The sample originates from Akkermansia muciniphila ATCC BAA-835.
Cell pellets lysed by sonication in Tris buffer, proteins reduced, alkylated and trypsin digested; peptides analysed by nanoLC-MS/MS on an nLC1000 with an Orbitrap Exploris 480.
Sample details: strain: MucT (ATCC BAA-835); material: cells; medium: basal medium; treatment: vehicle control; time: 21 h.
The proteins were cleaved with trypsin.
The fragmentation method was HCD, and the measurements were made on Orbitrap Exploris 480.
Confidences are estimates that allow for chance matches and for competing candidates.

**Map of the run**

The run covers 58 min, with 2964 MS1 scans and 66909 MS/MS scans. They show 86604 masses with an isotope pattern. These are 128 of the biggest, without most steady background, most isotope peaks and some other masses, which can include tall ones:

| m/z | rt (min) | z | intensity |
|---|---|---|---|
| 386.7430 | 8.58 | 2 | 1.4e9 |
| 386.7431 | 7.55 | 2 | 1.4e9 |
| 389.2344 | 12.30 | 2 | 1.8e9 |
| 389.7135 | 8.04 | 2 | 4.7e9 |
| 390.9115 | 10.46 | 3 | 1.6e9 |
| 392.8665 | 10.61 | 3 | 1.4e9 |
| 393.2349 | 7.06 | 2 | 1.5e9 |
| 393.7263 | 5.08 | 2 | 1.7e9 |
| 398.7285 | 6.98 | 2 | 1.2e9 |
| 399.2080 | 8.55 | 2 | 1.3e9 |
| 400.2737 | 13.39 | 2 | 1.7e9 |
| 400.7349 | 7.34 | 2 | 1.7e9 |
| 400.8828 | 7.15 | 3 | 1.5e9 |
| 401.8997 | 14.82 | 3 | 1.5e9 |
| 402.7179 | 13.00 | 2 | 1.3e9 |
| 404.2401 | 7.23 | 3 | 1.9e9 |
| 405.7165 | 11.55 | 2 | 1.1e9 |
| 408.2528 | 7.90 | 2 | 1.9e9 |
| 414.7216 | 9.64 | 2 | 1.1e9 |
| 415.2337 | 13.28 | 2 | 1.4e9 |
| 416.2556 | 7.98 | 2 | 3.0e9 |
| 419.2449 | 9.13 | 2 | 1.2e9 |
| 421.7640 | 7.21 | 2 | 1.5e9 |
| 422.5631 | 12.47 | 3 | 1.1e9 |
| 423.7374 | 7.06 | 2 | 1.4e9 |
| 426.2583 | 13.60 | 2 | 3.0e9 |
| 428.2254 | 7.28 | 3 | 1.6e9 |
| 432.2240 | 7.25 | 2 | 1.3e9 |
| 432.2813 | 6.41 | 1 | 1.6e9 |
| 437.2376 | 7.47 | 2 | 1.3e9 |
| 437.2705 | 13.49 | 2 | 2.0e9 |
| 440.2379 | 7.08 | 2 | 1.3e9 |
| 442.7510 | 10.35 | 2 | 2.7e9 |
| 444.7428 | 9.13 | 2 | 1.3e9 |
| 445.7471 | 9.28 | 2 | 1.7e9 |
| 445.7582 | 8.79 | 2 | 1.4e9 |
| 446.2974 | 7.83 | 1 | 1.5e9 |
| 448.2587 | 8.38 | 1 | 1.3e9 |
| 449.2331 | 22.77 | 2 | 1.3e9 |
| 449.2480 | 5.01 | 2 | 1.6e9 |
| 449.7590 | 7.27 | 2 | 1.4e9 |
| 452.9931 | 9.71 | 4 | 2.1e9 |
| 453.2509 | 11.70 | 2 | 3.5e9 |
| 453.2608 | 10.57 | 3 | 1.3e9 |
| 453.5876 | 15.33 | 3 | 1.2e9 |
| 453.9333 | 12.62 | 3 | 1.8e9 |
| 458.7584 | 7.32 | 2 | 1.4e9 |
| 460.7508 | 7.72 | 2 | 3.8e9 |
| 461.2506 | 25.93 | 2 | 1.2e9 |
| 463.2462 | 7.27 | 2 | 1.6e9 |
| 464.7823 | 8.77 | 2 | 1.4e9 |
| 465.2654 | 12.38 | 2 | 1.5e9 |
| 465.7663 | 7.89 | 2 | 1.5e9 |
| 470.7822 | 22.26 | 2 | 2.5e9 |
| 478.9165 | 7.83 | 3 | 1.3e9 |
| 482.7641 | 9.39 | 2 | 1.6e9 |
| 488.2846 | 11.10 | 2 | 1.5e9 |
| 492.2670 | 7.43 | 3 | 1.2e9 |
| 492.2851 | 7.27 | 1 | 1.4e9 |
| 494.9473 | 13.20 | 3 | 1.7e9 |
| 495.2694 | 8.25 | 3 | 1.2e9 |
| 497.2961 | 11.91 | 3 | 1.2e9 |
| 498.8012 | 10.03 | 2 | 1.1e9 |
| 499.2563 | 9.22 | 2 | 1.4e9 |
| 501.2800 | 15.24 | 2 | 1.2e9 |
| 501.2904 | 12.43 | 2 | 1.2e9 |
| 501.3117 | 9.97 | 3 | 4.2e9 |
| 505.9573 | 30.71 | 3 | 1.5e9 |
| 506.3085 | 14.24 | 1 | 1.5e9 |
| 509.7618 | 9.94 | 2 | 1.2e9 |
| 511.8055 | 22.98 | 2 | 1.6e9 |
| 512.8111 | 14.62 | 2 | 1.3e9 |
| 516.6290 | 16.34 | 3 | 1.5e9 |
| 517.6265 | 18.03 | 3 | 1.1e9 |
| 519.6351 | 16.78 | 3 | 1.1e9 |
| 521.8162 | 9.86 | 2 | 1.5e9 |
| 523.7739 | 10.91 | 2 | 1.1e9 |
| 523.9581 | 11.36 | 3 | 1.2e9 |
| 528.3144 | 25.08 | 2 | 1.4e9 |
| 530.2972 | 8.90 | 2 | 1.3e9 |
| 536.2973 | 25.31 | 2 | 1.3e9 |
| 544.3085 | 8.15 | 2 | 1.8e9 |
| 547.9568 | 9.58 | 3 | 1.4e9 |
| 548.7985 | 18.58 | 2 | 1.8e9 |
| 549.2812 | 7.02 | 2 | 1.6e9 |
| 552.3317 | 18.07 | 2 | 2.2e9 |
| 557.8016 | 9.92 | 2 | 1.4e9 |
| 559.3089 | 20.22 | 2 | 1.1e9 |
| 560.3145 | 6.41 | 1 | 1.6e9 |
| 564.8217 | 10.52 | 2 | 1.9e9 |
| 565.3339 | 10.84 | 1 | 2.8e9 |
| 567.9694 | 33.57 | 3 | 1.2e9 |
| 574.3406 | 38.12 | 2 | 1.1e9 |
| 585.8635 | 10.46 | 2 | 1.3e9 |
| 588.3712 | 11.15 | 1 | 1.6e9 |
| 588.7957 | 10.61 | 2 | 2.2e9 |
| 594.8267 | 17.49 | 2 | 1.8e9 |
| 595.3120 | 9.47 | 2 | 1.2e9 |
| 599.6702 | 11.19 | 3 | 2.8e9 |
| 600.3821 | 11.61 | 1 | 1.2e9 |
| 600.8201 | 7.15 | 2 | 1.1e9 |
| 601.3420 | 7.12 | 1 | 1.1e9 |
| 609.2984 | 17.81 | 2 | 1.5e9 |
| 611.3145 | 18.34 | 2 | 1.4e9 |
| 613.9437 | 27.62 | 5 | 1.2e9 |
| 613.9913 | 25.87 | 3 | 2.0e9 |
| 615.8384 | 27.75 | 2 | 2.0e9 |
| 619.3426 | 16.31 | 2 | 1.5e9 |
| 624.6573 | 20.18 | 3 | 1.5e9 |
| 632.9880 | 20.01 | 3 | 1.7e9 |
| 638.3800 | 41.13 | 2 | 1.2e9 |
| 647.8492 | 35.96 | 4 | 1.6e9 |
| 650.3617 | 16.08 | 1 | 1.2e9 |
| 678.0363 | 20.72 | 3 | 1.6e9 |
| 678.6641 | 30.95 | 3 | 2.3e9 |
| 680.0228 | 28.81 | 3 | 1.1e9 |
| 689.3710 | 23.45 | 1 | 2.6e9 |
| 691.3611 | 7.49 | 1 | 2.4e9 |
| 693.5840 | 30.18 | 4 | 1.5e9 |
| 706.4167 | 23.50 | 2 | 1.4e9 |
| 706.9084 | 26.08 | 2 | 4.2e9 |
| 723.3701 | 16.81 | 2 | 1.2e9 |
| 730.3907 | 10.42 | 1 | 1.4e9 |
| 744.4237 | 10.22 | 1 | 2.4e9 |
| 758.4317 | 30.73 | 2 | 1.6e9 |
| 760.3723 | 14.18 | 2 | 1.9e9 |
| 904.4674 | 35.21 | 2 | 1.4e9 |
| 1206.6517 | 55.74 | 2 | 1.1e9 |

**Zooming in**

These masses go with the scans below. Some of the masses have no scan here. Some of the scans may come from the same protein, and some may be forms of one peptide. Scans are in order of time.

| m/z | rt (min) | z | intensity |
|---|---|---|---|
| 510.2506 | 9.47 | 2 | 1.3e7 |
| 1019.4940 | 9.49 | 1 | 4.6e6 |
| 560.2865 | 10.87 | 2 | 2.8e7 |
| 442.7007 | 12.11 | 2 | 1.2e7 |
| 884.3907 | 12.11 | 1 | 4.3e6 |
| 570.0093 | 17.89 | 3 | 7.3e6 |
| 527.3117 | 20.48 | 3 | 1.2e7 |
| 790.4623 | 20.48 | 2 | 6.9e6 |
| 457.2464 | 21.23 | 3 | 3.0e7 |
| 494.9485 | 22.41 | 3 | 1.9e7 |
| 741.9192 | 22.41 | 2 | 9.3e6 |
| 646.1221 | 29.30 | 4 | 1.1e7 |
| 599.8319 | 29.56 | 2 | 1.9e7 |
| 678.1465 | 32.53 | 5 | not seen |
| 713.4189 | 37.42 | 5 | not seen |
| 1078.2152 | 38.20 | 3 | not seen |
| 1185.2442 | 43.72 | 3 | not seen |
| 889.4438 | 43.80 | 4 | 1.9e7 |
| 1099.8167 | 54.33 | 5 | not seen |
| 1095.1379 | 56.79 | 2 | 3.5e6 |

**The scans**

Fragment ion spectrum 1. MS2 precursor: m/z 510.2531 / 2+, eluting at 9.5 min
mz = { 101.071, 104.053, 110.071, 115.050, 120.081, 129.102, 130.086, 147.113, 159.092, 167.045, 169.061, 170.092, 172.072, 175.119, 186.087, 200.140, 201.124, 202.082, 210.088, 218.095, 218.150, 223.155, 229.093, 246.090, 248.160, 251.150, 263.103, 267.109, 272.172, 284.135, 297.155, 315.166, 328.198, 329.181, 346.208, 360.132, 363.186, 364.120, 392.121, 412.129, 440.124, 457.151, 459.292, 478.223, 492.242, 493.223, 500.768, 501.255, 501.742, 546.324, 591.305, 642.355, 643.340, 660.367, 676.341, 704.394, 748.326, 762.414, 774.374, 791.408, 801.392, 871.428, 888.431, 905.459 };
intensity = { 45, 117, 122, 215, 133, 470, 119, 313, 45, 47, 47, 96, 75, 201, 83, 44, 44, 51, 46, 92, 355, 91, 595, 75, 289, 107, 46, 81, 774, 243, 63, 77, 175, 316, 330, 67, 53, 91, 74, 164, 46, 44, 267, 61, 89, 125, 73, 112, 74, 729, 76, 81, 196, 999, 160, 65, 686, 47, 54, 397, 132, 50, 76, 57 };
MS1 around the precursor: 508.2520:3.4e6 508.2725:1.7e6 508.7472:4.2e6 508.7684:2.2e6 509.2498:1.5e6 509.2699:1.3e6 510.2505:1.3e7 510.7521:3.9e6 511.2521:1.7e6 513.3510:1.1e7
Likeliest peptide: GGNMNSIQAK (confident)
Source protein: Uncharacterized protein (Amuc_1828, B2UN35)
Ions assigned: 101.07 (imm(Q)); 104.05 (imm(M)); 115.05 (b2); 129.10 (y1-H2O); 130.09 (y1-NH3); 147.11 (y1); 172.07 (internal GN); 200.14 (y2-H2O); 201.12 (y2-NH3); 202.08 (internal NS); 218.10 (internal NM-CO); 218.15 (y2); 229.09 (b3); 246.09 (internal NM); 297.16 (internal NSI-H2O); 315.17 (internal NSI); 328.20 (y3-H2O); 329.18 (y3-NH3); 346.21 (y3); 360.13 (b4); 457.15 (b5-NH3); 459.29 (y4); 501.74 (parent-NH3++); 546.32 (y5); 642.36 (y6-H2O); 643.34 (y6-NH3); 660.37 (y6); 774.37 (y7-NH3); 791.41 (y7); 888.43 (y8-NH3)

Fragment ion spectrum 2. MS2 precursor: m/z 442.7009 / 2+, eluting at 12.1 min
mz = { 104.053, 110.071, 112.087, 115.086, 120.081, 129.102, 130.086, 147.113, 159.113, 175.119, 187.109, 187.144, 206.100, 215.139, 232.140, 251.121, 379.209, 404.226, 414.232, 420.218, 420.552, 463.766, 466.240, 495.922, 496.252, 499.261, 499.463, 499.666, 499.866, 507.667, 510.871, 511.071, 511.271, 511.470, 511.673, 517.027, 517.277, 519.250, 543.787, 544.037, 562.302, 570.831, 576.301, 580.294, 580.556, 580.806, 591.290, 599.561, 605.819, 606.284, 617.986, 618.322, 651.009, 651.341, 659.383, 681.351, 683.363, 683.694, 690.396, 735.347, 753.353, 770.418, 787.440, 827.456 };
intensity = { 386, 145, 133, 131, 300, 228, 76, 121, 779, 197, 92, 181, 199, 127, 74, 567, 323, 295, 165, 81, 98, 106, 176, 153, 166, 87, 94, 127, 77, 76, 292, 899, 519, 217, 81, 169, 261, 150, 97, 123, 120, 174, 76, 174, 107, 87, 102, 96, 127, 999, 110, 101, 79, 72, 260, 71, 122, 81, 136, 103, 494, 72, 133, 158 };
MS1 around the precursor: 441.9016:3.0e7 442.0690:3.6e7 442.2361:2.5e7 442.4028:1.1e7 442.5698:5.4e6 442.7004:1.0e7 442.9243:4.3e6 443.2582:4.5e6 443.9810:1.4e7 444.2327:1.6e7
Likeliest peptide: MFSDSAAR (confident)
Source protein: Uncharacterized protein (Amuc_1828, B2UN35)
Ions assigned: 104.05 (imm(M)); 112.09 (imm(R-NH3)); 120.08 (imm(F)); 175.12 (y1); 251.12 (a2); 404.23 (y4); 519.25 (y5); 606.28 (y6); 735.35 (y7-H2O); 753.35 (y7)

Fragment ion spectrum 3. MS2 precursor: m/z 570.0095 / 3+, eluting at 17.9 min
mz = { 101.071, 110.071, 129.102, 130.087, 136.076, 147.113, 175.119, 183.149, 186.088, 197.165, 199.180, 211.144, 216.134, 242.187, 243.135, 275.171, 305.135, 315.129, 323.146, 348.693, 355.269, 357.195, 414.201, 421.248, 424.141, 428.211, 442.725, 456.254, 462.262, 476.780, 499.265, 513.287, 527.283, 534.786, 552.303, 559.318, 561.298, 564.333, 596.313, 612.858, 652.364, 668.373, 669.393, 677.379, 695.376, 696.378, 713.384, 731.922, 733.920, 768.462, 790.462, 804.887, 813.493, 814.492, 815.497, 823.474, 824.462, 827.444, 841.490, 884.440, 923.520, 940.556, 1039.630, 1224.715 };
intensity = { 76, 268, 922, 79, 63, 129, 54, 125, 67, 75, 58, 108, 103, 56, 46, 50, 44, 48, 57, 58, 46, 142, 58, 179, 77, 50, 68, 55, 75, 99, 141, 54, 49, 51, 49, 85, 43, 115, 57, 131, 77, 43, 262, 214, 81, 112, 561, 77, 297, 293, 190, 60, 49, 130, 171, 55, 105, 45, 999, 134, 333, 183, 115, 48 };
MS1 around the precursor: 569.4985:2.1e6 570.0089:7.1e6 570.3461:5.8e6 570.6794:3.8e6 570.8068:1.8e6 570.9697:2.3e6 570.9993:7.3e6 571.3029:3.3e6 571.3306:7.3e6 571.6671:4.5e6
Likeliest peptide: KLIEGQVVPERVNVK (confident)
Source protein: Uncharacterized protein (Amuc_1828, B2UN35)
Ions assigned: 101.07 (imm(Q)); 129.10 (y1-H2O); 130.09 (y1-NH3); 147.11 (y1); 186.09 (internal GQ); 242.19 (b2); 243.14 (internal IE); 315.13 (internal EGQ); 355.27 (b3); 414.20 (internal EGQV); 421.25 (y7++); 428.21 (internal IEGQ); 499.27 (internal ERVN); 564.33 (parent-NH3+++); 596.31 (internal PERVN); 612.86 (y11++); 652.36 (b6-NH3); 668.37 (y12-H2O++); 669.39 (b6); 677.38 (y12++); 731.92 (b13++); 733.92 (y13++); 768.46 (b7); 790.46 (y14++); 823.47 (y7-H2O); 824.46 (y7-NH3); 841.49 (y7); 940.56 (y8); 1039.63 (y9); 1224.72 (y11)

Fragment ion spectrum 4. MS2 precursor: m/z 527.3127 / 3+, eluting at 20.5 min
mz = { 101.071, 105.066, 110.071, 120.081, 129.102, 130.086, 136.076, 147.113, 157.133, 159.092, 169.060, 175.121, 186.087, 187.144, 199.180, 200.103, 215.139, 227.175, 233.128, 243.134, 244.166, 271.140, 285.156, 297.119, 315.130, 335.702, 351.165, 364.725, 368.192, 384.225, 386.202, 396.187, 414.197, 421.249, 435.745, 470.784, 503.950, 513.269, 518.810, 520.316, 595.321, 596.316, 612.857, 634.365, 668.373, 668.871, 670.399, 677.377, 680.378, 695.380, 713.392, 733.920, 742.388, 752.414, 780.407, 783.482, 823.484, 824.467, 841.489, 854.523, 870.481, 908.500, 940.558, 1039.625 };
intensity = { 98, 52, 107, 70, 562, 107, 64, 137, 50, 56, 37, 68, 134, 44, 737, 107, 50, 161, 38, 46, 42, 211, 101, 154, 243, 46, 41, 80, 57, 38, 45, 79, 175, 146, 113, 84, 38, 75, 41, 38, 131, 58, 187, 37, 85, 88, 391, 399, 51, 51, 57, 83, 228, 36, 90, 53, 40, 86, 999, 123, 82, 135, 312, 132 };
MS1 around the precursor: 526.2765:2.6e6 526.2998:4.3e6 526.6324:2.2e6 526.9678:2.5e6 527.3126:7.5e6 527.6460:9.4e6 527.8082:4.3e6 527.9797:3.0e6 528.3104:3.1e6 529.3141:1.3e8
Relative to scan 3, this peptide measures about 128.09 Da lighter. The peaks in common include scan 3's y1, y7, y7++, y8, y9, y11++, y12++ and y13++. Moved by the same mass: scan 3's b3 to 227.18 (b2 here).
Likeliest peptide: LIEGQVVPERVNVK (confident)
Source protein: Uncharacterized protein (Amuc_1828, B2UN35)
Ions assigned: 101.07 (imm(Q)); 129.10 (y1-H2O); 130.09 (y1-NH3); 147.11 (y1); 186.09 (internal GQ); 199.18 (a2); 215.14 (internal IE-CO); 227.18 (b2); 243.13 (internal IE); 285.16 (internal GQV); 297.12 (internal EGQ-H2O); 315.13 (internal EGQ); 384.23 (internal GQVV); 414.20 (internal EGQV); 421.25 (y7++); 470.78 (y8++); 520.32 (y9++); 596.32 (internal PERVN); 612.86 (y11++); 668.37 (y12-H2O++); 668.87 (y12-NH3++); 677.38 (y12++); 695.38 (internal PERVNV); 733.92 (y13++); 823.48 (y7-H2O); 824.47 (y7-NH3); 841.49 (y7); 940.56 (y8); 1039.63 (y9)

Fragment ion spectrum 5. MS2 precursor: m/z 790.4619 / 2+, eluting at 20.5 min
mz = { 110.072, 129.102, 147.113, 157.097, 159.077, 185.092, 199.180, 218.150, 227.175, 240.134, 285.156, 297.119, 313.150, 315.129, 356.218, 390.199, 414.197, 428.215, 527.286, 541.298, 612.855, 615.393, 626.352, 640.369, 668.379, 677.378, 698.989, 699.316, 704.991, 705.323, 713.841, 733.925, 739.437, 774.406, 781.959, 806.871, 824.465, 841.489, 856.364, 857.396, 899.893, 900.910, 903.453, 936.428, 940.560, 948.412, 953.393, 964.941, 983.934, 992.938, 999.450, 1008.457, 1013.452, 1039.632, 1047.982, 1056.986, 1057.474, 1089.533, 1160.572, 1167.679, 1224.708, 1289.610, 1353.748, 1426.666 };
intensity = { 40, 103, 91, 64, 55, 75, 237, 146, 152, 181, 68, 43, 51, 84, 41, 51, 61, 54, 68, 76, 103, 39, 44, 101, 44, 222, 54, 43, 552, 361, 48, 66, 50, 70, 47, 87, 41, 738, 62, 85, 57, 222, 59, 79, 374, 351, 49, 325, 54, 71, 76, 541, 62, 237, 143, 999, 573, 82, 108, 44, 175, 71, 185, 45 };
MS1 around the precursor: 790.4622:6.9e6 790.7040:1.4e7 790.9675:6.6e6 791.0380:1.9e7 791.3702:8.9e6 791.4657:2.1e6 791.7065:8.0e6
The same neutral mass as scan 4, in a different charge state and at about the same time. Recurring here: that scan's b2, y1, y7, y8, y9, y11++, y12++ and y13++.
Likeliest peptide: LIEGQVVPERVNVK (confident)
Source protein: Uncharacterized protein (Amuc_1828, B2UN35)
Ions assigned: 129.10 (y1-H2O); 147.11 (y1); 199.18 (a2); 227.18 (b2); 285.16 (internal GQV); 297.12 (internal EGQ-H2O); 315.13 (internal EGQ); 356.22 (b3); 414.20 (internal EGQV); 428.22 (internal IEGQ); 541.30 (b5); 612.86 (y11++); 615.39 (y5); 640.37 (b6); 668.38 (y12-H2O++); 677.38 (y12++); 733.93 (y13++); 739.44 (b7); 781.96 (parent-NH3++); 824.47 (y7-NH3); 841.49 (y7); 940.56 (y8); 1039.63 (y9); 1167.68 (y10); 1224.71 (y11); 1353.75 (y12)
Apparently also in the isolation window: ASVPSGASTGEHEAWELRDGDAK [z=3] - 159.08 (b2); 218.15 (y2); 390.20 (y4); 774.41 (y7); 903.45 (y8); 1089.53 (y9); 1160.57 (y10); 1289.61 (y11); 1426.67 (y12)

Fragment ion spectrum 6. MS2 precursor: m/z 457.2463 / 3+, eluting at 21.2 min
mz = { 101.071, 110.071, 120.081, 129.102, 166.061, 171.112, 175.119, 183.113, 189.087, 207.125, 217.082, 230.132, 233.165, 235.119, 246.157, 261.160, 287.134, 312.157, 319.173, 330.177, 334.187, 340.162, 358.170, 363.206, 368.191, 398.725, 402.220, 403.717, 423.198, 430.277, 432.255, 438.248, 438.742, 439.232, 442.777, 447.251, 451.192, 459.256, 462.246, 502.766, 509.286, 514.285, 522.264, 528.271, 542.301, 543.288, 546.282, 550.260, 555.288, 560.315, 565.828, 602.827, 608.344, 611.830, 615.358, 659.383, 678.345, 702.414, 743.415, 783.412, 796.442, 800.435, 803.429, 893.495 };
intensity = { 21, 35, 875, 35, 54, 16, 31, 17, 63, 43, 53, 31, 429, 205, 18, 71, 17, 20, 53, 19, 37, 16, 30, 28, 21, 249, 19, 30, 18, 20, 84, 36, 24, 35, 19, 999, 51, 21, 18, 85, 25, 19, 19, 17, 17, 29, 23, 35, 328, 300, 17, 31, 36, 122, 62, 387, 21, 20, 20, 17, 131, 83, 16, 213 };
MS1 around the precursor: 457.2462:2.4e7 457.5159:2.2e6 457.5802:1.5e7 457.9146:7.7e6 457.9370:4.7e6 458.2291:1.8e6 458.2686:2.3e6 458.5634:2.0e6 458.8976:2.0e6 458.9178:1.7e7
Likeliest peptide: FLSEPHVQISGR (possible) or FLSEPHVQLSGR (possible)
Source protein: Uncharacterized protein (Amuc_1828, B2UN35)
Ions assigned, assuming the first: 101.07 (imm(Q)); 110.07 (imm(H)); 120.08 (imm(F)); 175.12 (y1); 189.09 (internal SE-CO); 207.13 (internal PH-CO); 217.08 (internal SE); 233.17 (a2); 235.12 (internal PH); 261.16 (b2); 319.17 (y3); 330.18 (b3-H2O); 334.19 (internal PHV); 398.73 (y7++); 432.26 (y4); 438.25 (y8-H2O++); 438.74 (y8-NH3++); 447.25 (y8++); 451.19 (internal SEPH); 462.25 (internal PHVQ); 502.77 (y9-H2O++); 542.30 (y5-H2O); 543.29 (y5-NH3); 546.28 (y10-H2O++); 555.29 (y10++); 560.32 (y5); 602.83 (y11-H2O++); 611.83 (y11++); 659.38 (y6); 796.44 (y7); 893.50 (y8)

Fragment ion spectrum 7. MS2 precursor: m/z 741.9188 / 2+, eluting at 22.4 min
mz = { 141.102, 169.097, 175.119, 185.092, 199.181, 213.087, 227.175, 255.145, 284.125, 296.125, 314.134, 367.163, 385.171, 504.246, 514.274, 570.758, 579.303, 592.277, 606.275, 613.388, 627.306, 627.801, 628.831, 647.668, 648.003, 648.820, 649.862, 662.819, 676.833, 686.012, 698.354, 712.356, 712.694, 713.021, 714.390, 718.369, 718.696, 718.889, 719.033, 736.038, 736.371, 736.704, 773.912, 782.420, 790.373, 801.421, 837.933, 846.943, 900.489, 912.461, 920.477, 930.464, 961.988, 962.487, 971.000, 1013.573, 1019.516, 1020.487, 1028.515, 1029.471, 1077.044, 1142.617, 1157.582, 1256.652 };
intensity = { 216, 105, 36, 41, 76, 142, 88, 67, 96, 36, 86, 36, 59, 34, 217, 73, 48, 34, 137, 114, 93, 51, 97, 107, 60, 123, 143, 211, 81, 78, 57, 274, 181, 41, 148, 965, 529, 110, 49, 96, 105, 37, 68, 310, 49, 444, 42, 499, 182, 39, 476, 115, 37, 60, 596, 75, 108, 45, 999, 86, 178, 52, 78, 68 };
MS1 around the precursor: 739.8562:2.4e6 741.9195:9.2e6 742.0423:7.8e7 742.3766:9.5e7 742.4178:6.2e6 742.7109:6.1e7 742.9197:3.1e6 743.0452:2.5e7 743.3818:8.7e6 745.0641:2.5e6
Likeliest peptide: LIVNLSDDPKGGVR (probable)
Source protein: Uncharacterized protein (Amuc_1828, B2UN35)
Ions assigned: 175.12 (y1); 199.18 (a2); 227.18 (b2); 579.30 (y11++); 613.39 (y6); 628.83 (y12++); 912.46 (y9-H2O); 930.46 (y9); 1157.58 (y11); 1256.65 (y12)
Apparently also in the isolation window: APDTFEQHRELVSSIGNAPR [z=3] - 169.10 (b2); 284.13 (b3); 385.17 (b4); 514.27 (y5); 714.39 (y7); 801.42 (y8); 900.49 (y9); 1013.57 (y10); 1142.62 (y11)

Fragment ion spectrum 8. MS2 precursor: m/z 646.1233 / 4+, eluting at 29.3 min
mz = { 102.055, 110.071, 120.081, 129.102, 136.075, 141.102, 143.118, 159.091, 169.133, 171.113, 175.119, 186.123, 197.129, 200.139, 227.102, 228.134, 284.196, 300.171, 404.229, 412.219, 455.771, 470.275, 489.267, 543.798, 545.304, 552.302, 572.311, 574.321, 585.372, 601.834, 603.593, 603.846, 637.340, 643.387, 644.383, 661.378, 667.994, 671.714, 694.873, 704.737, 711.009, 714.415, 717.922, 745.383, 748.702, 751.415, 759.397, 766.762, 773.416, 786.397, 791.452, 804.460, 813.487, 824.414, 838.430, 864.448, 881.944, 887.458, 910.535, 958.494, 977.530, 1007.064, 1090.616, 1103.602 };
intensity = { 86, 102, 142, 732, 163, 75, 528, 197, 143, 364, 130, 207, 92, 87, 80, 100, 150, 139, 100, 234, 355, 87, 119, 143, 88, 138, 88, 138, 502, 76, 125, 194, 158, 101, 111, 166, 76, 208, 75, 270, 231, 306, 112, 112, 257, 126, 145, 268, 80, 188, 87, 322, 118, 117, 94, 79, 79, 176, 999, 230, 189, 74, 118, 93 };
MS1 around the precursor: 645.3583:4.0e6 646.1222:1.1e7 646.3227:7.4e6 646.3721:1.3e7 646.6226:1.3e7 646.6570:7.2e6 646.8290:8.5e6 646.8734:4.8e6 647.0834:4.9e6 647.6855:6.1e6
Likeliest peptide: AVLWVHGRLDIPEGKPVEPTLVR (confident)
Source protein: Uncharacterized protein (Amuc_1828, B2UN35)
Ions assigned: 102.06 (imm(E)); 110.07 (imm(H)); 143.12 (a2); 159.09 (imm(W)); 169.13 (internal PV-CO); 171.11 (b2); 175.12 (y1); 186.12 (internal GK); 197.13 (internal PV); 227.10 (internal PE); 284.20 (b3); 300.17 (internal LW); 412.22 (internal PEGK); 455.77 (y8++); 470.28 (b4); 574.32 (b10++); 585.37 (y5); 603.59 (y21++++); 603.85 (y11-H2O++); 661.38 (y12++); 671.71 (y18+++); 704.74 (y19+++); 714.42 (y6); 717.92 (y13++); 766.76 (y20+++); 804.46 (y21+++); 813.49 (y7); 910.54 (y8); 1007.06 (y18++)

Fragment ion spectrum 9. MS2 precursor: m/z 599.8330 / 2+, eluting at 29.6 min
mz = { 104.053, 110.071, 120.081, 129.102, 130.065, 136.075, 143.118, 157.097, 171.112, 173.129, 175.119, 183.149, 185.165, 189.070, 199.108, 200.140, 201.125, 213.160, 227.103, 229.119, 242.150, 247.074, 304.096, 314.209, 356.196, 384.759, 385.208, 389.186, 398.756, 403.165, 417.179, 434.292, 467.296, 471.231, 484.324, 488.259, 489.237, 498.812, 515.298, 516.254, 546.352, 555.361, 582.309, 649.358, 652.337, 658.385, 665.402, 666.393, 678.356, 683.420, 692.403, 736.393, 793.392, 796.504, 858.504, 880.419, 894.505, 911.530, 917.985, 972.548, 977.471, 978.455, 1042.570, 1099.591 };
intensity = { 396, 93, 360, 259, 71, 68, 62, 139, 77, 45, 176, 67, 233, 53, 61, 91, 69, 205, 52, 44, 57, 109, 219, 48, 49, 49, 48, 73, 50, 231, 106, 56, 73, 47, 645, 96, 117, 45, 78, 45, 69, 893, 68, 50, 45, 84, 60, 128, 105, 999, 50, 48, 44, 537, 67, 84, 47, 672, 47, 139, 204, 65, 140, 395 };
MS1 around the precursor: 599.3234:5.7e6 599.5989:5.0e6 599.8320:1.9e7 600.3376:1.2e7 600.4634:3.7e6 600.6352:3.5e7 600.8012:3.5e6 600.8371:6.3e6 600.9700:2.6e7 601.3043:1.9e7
Likeliest peptide: VGMDLQAPVLR (confident)
Source protein: Uncharacterized protein (Amuc_1828, B2UN35)
Ions assigned: 104.05 (imm(M)); 129.10 (a2); 157.10 (b2); 175.12 (y1); 185.17 (internal VL-CO); 189.07 (internal GM); 201.13 (internal DL-CO); 213.16 (internal VL); 229.12 (internal DL); 242.15 (internal LQ); 247.07 (internal MD); 304.10 (internal GMD); 398.76 (y7++); 403.17 (b4); 417.18 (internal GMDL); 467.30 (y4-NH3); 484.32 (y4); 516.25 (b5); 555.36 (y5); 666.39 (y6-NH3); 683.42 (y6); 796.50 (y7); 894.51 (y8-NH3); 911.53 (y8); 1042.57 (y9); 1099.59 (y10)

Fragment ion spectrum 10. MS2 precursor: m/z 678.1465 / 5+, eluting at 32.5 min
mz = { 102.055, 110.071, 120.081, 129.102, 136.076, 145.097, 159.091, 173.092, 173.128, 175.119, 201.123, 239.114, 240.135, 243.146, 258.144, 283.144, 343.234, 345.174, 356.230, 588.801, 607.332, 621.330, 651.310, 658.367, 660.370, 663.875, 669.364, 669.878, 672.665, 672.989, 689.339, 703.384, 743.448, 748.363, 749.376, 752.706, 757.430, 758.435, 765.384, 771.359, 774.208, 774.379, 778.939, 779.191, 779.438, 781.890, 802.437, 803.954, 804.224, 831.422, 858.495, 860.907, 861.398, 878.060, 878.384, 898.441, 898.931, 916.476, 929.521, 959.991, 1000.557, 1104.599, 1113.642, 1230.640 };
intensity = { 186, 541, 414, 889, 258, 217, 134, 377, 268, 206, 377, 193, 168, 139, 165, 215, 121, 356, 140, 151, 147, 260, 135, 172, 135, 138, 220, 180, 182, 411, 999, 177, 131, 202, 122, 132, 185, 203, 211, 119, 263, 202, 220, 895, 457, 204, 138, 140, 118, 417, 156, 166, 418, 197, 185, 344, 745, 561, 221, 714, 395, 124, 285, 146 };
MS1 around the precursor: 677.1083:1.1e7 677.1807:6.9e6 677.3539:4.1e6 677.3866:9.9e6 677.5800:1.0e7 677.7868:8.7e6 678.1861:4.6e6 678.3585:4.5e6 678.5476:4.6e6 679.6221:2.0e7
Likeliest peptide: unassigned

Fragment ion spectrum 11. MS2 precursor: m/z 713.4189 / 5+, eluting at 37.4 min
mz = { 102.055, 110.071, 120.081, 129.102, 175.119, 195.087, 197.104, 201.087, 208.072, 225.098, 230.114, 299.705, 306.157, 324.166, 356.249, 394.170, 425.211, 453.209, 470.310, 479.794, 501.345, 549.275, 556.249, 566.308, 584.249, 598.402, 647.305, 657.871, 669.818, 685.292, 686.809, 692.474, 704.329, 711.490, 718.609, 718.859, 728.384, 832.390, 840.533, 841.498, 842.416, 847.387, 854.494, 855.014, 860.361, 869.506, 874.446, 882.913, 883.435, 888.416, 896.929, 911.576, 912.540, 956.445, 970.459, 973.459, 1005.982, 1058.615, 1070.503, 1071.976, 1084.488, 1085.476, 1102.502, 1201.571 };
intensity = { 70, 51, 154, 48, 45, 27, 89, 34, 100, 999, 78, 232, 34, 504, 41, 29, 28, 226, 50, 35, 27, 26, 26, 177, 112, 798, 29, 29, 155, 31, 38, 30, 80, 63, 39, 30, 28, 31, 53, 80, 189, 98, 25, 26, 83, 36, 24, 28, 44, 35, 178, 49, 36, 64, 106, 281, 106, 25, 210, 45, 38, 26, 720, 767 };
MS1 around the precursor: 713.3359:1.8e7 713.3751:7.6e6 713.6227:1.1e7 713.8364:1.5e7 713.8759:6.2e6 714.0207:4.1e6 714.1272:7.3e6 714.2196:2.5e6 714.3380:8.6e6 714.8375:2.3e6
Likeliest peptide: RPIVLLHEADVALNWKKLIEGQVVPERVNVK (possible)
Source protein: Uncharacterized protein (Amuc_1828, B2UN35), if the peptide is right
Ions assigned: 102.06 (imm(E)); 110.07 (imm(H)); 129.10 (y1-H2O); 175.12 (b3-H2O++); 479.79 (b8++); 657.87 (b12++); 692.47 (b6); 841.50 (y7); 854.49 (y15++)

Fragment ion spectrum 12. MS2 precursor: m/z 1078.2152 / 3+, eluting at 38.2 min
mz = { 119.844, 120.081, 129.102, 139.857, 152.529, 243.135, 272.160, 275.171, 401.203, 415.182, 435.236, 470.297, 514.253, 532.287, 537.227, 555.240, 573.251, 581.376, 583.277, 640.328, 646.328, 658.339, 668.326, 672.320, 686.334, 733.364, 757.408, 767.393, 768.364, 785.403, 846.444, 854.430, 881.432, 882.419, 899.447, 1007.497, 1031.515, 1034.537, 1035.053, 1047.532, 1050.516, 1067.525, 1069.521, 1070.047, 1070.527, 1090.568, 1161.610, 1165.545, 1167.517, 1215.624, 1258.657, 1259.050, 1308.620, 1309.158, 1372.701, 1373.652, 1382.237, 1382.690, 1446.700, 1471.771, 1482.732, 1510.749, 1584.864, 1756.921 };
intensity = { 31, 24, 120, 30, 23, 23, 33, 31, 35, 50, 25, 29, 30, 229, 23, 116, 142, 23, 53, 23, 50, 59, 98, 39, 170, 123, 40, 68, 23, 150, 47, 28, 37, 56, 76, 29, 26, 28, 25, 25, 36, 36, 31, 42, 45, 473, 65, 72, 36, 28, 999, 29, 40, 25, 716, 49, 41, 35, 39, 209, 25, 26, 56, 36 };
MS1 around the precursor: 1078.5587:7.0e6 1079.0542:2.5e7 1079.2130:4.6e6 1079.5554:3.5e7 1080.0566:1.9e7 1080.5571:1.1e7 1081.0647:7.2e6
Likeliest peptide: not identified

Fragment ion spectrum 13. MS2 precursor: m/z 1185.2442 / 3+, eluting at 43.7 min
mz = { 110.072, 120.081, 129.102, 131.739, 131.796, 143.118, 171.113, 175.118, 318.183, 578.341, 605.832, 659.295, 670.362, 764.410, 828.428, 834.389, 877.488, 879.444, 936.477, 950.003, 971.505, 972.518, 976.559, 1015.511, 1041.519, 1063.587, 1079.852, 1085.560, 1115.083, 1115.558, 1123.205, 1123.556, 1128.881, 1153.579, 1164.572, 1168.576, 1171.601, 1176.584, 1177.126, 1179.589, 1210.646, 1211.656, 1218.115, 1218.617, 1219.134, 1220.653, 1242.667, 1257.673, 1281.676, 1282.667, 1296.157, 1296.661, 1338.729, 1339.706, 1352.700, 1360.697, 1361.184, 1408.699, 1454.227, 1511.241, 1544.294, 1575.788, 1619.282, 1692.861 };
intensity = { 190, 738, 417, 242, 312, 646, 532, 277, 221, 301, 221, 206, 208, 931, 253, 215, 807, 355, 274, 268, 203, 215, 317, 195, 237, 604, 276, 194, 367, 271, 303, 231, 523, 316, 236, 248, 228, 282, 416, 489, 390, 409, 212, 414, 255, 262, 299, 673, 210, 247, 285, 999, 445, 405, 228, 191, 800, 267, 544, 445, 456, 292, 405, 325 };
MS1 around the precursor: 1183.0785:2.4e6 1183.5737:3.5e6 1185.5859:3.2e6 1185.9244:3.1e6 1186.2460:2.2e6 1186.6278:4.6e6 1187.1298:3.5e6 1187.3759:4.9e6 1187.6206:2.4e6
Likeliest peptide: AVFSENWEGVEHLNALGSGSMGAFSVLGEKFQR (confident)
Source protein: Uncharacterized protein (Amuc_1828, B2UN35)
Ions assigned: 110.07 (imm(H)); 120.08 (imm(F)); 143.12 (a2); 171.11 (b2); 175.12 (y1); 318.18 (b3); 578.34 (y4); 605.83 (y10++); 764.41 (y6); 834.39 (b7); 877.49 (y7); 879.44 (y17++); 971.51 (y19++); 976.56 (y8); 1063.59 (y9); 1153.58 (y22++); 1179.59 (parent-NH3+++); 1210.65 (y10); 1211.66 (y10 M+1); 1218.12 (y23++); 1218.62 (y23++ M+1); 1281.68 (y11); 1296.16 (y25++); 1338.73 (y12); 1360.70 (y26++)

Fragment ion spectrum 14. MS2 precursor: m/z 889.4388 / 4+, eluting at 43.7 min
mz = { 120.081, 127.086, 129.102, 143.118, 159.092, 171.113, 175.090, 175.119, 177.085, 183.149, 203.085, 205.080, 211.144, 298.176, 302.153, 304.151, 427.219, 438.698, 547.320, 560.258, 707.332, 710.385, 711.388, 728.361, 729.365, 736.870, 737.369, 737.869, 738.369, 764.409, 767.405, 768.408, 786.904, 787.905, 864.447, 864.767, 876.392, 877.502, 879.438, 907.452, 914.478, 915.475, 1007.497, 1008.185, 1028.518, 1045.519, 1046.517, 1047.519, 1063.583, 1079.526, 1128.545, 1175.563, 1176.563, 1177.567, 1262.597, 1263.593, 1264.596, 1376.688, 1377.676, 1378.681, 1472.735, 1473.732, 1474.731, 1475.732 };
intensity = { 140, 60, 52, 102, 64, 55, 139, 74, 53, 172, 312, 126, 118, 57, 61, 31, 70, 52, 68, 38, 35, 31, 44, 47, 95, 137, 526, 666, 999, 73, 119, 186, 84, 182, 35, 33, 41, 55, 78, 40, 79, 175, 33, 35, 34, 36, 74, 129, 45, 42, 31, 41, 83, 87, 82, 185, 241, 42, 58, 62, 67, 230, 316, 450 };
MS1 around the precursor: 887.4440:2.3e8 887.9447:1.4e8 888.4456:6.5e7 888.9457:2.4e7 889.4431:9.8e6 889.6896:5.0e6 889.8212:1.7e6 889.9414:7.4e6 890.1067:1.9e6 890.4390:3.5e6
Likeliest peptide: AVFSENWEGVEHLNALGSGSMGAFSVLGEKFQR at M+1 (probable)
Source protein: Uncharacterized protein (Amuc_1828, B2UN35)
Ions assigned: 120.08 (imm(F)); 143.12 (a2); 159.09 (imm(W)); 171.11 (b2); 175.12 (y1); 764.41 (y6); 864.45 (y25+++); 877.50 (y7); 879.44 (y17++); 907.45 (y26+++); 1007.50 (y28+++); 1028.52 (y20++); 1063.58 (y9); 1079.53 (y30+++); 1128.55 (y31+++)

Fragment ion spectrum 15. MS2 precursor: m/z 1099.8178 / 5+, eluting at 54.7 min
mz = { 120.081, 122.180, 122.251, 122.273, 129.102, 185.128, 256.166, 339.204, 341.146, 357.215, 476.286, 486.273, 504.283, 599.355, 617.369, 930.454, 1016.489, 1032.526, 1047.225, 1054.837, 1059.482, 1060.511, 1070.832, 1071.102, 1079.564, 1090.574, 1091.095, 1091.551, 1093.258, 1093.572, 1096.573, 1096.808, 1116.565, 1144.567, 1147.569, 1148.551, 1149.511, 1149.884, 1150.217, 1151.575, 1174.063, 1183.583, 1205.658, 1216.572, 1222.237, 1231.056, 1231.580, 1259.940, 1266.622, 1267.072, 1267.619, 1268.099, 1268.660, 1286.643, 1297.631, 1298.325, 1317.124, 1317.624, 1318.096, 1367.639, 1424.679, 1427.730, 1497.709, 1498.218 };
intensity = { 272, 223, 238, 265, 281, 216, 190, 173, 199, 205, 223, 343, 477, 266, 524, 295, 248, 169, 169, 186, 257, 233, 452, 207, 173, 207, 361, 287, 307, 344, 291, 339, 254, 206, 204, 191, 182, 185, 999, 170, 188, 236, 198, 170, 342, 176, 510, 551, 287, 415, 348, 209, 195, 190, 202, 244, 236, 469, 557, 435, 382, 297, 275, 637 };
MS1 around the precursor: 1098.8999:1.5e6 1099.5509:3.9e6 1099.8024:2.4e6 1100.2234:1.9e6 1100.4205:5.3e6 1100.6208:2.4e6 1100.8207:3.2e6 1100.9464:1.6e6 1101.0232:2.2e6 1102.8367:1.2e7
Likeliest peptide: unidentified

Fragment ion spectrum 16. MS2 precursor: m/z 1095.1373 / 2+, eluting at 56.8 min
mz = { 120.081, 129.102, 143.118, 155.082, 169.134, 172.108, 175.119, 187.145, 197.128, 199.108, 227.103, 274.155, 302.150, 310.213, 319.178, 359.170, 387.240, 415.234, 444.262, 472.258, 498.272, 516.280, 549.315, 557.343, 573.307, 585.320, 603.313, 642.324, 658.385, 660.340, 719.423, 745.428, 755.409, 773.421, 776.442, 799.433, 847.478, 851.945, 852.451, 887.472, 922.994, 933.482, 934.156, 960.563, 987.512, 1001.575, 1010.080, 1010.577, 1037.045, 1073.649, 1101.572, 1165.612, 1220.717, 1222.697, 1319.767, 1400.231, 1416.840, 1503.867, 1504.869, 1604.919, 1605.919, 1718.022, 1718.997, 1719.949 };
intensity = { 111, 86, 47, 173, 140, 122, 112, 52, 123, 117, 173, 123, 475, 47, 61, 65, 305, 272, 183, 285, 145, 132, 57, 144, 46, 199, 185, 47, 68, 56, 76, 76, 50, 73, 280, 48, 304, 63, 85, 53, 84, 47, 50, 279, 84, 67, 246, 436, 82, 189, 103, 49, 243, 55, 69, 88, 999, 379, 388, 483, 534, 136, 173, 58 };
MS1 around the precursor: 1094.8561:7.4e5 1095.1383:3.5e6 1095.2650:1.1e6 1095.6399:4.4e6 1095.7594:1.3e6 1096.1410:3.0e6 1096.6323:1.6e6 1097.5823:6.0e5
Likeliest peptide: GLPGFITSPVFLLAGGLFQVR (probable)
Source protein: Uncharacterized protein (Amuc_1828, B2UN35)
Ions assigned: 120.08 (imm(F)); 143.12 (a2); 155.08 (internal PG); 169.13 (internal PV-CO); 175.12 (y1); 197.13 (internal PV); 302.15 (internal PGF); 415.23 (internal LPGF); 444.26 (a5); 472.26 (b5); 516.28 (internal PGFIT); 549.32 (y4); 603.31 (internal PGFITS); 719.42 (y6); 745.43 (a8); 755.41 (b8-H2O); 773.42 (b8); 776.44 (y7); 847.48 (y8); 960.56 (y9); 1010.08 (y19++); 1010.58 (y19++ M+1); 1073.65 (y10); 1220.72 (y11); 1416.84 (y13); 1503.87 (y14); 1504.87 (y14 M+1); 1604.92 (y15); 1605.92 (y15 M+1)

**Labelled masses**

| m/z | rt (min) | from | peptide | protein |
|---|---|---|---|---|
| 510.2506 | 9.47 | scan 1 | GGNMNSIQAK | Uncharacterized protein (B2UN35) |
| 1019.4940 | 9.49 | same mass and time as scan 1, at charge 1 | GGNMNSIQAK | Uncharacterized protein (B2UN35) |
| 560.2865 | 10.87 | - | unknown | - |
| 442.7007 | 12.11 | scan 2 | MFSDSAAR | Uncharacterized protein (B2UN35) |
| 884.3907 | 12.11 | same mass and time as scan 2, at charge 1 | MFSDSAAR | Uncharacterized protein (B2UN35) |
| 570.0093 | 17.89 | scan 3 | KLIEGQVVPERVNVK | Uncharacterized protein (B2UN35) |
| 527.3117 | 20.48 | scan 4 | LIEGQVVPERVNVK | Uncharacterized protein (B2UN35) |
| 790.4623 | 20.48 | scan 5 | LIEGQVVPERVNVK | Uncharacterized protein (B2UN35) |
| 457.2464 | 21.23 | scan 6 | FLSEPHVQISGR (I or L uncertain) | Uncharacterized protein (B2UN35) |
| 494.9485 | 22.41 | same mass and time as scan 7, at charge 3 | LIVNLSDDPKGGVR | Uncharacterized protein (B2UN35) |
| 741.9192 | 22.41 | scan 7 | LIVNLSDDPKGGVR | Uncharacterized protein (B2UN35) |
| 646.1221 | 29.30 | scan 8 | AVLWVHGRLDIPEGKPVEPTLVR | Uncharacterized protein (B2UN35) |
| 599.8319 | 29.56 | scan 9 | VGMDLQAPVLR | Uncharacterized protein (B2UN35) |
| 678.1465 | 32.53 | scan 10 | unknown | - |
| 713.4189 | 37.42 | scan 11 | RPIVLLHEADVALNWKKLIEGQVVPERVNVK (uncertain) | Uncharacterized protein (B2UN35), if the peptide is right |
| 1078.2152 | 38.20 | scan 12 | unknown | - |
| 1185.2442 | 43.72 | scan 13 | AVFSENWEGVEHLNALGSGSMGAFSVLGEKFQR | Uncharacterized protein (B2UN35) |
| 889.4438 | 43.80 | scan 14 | AVFSENWEGVEHLNALGSGSMGAFSVLGEKFQR at M+1 | Uncharacterized protein (B2UN35) |
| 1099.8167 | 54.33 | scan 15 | unknown | - |
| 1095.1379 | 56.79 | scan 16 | GLPGFITSPVFLLAGGLFQVR | Uncharacterized protein (B2UN35) |

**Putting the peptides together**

- Scans 1, 2, 3, 4, 5, 6, 7, 8, 9, 13, 14 and 16: 10 peptides of Uncharacterized protein (Amuc_1828, B2UN35). These scans cover residues 99-113, 211-235, 313-357, 542-564, 765-772, 903-912 and 1001-1021 of its 1053 residues. Scan 11 may belong here too.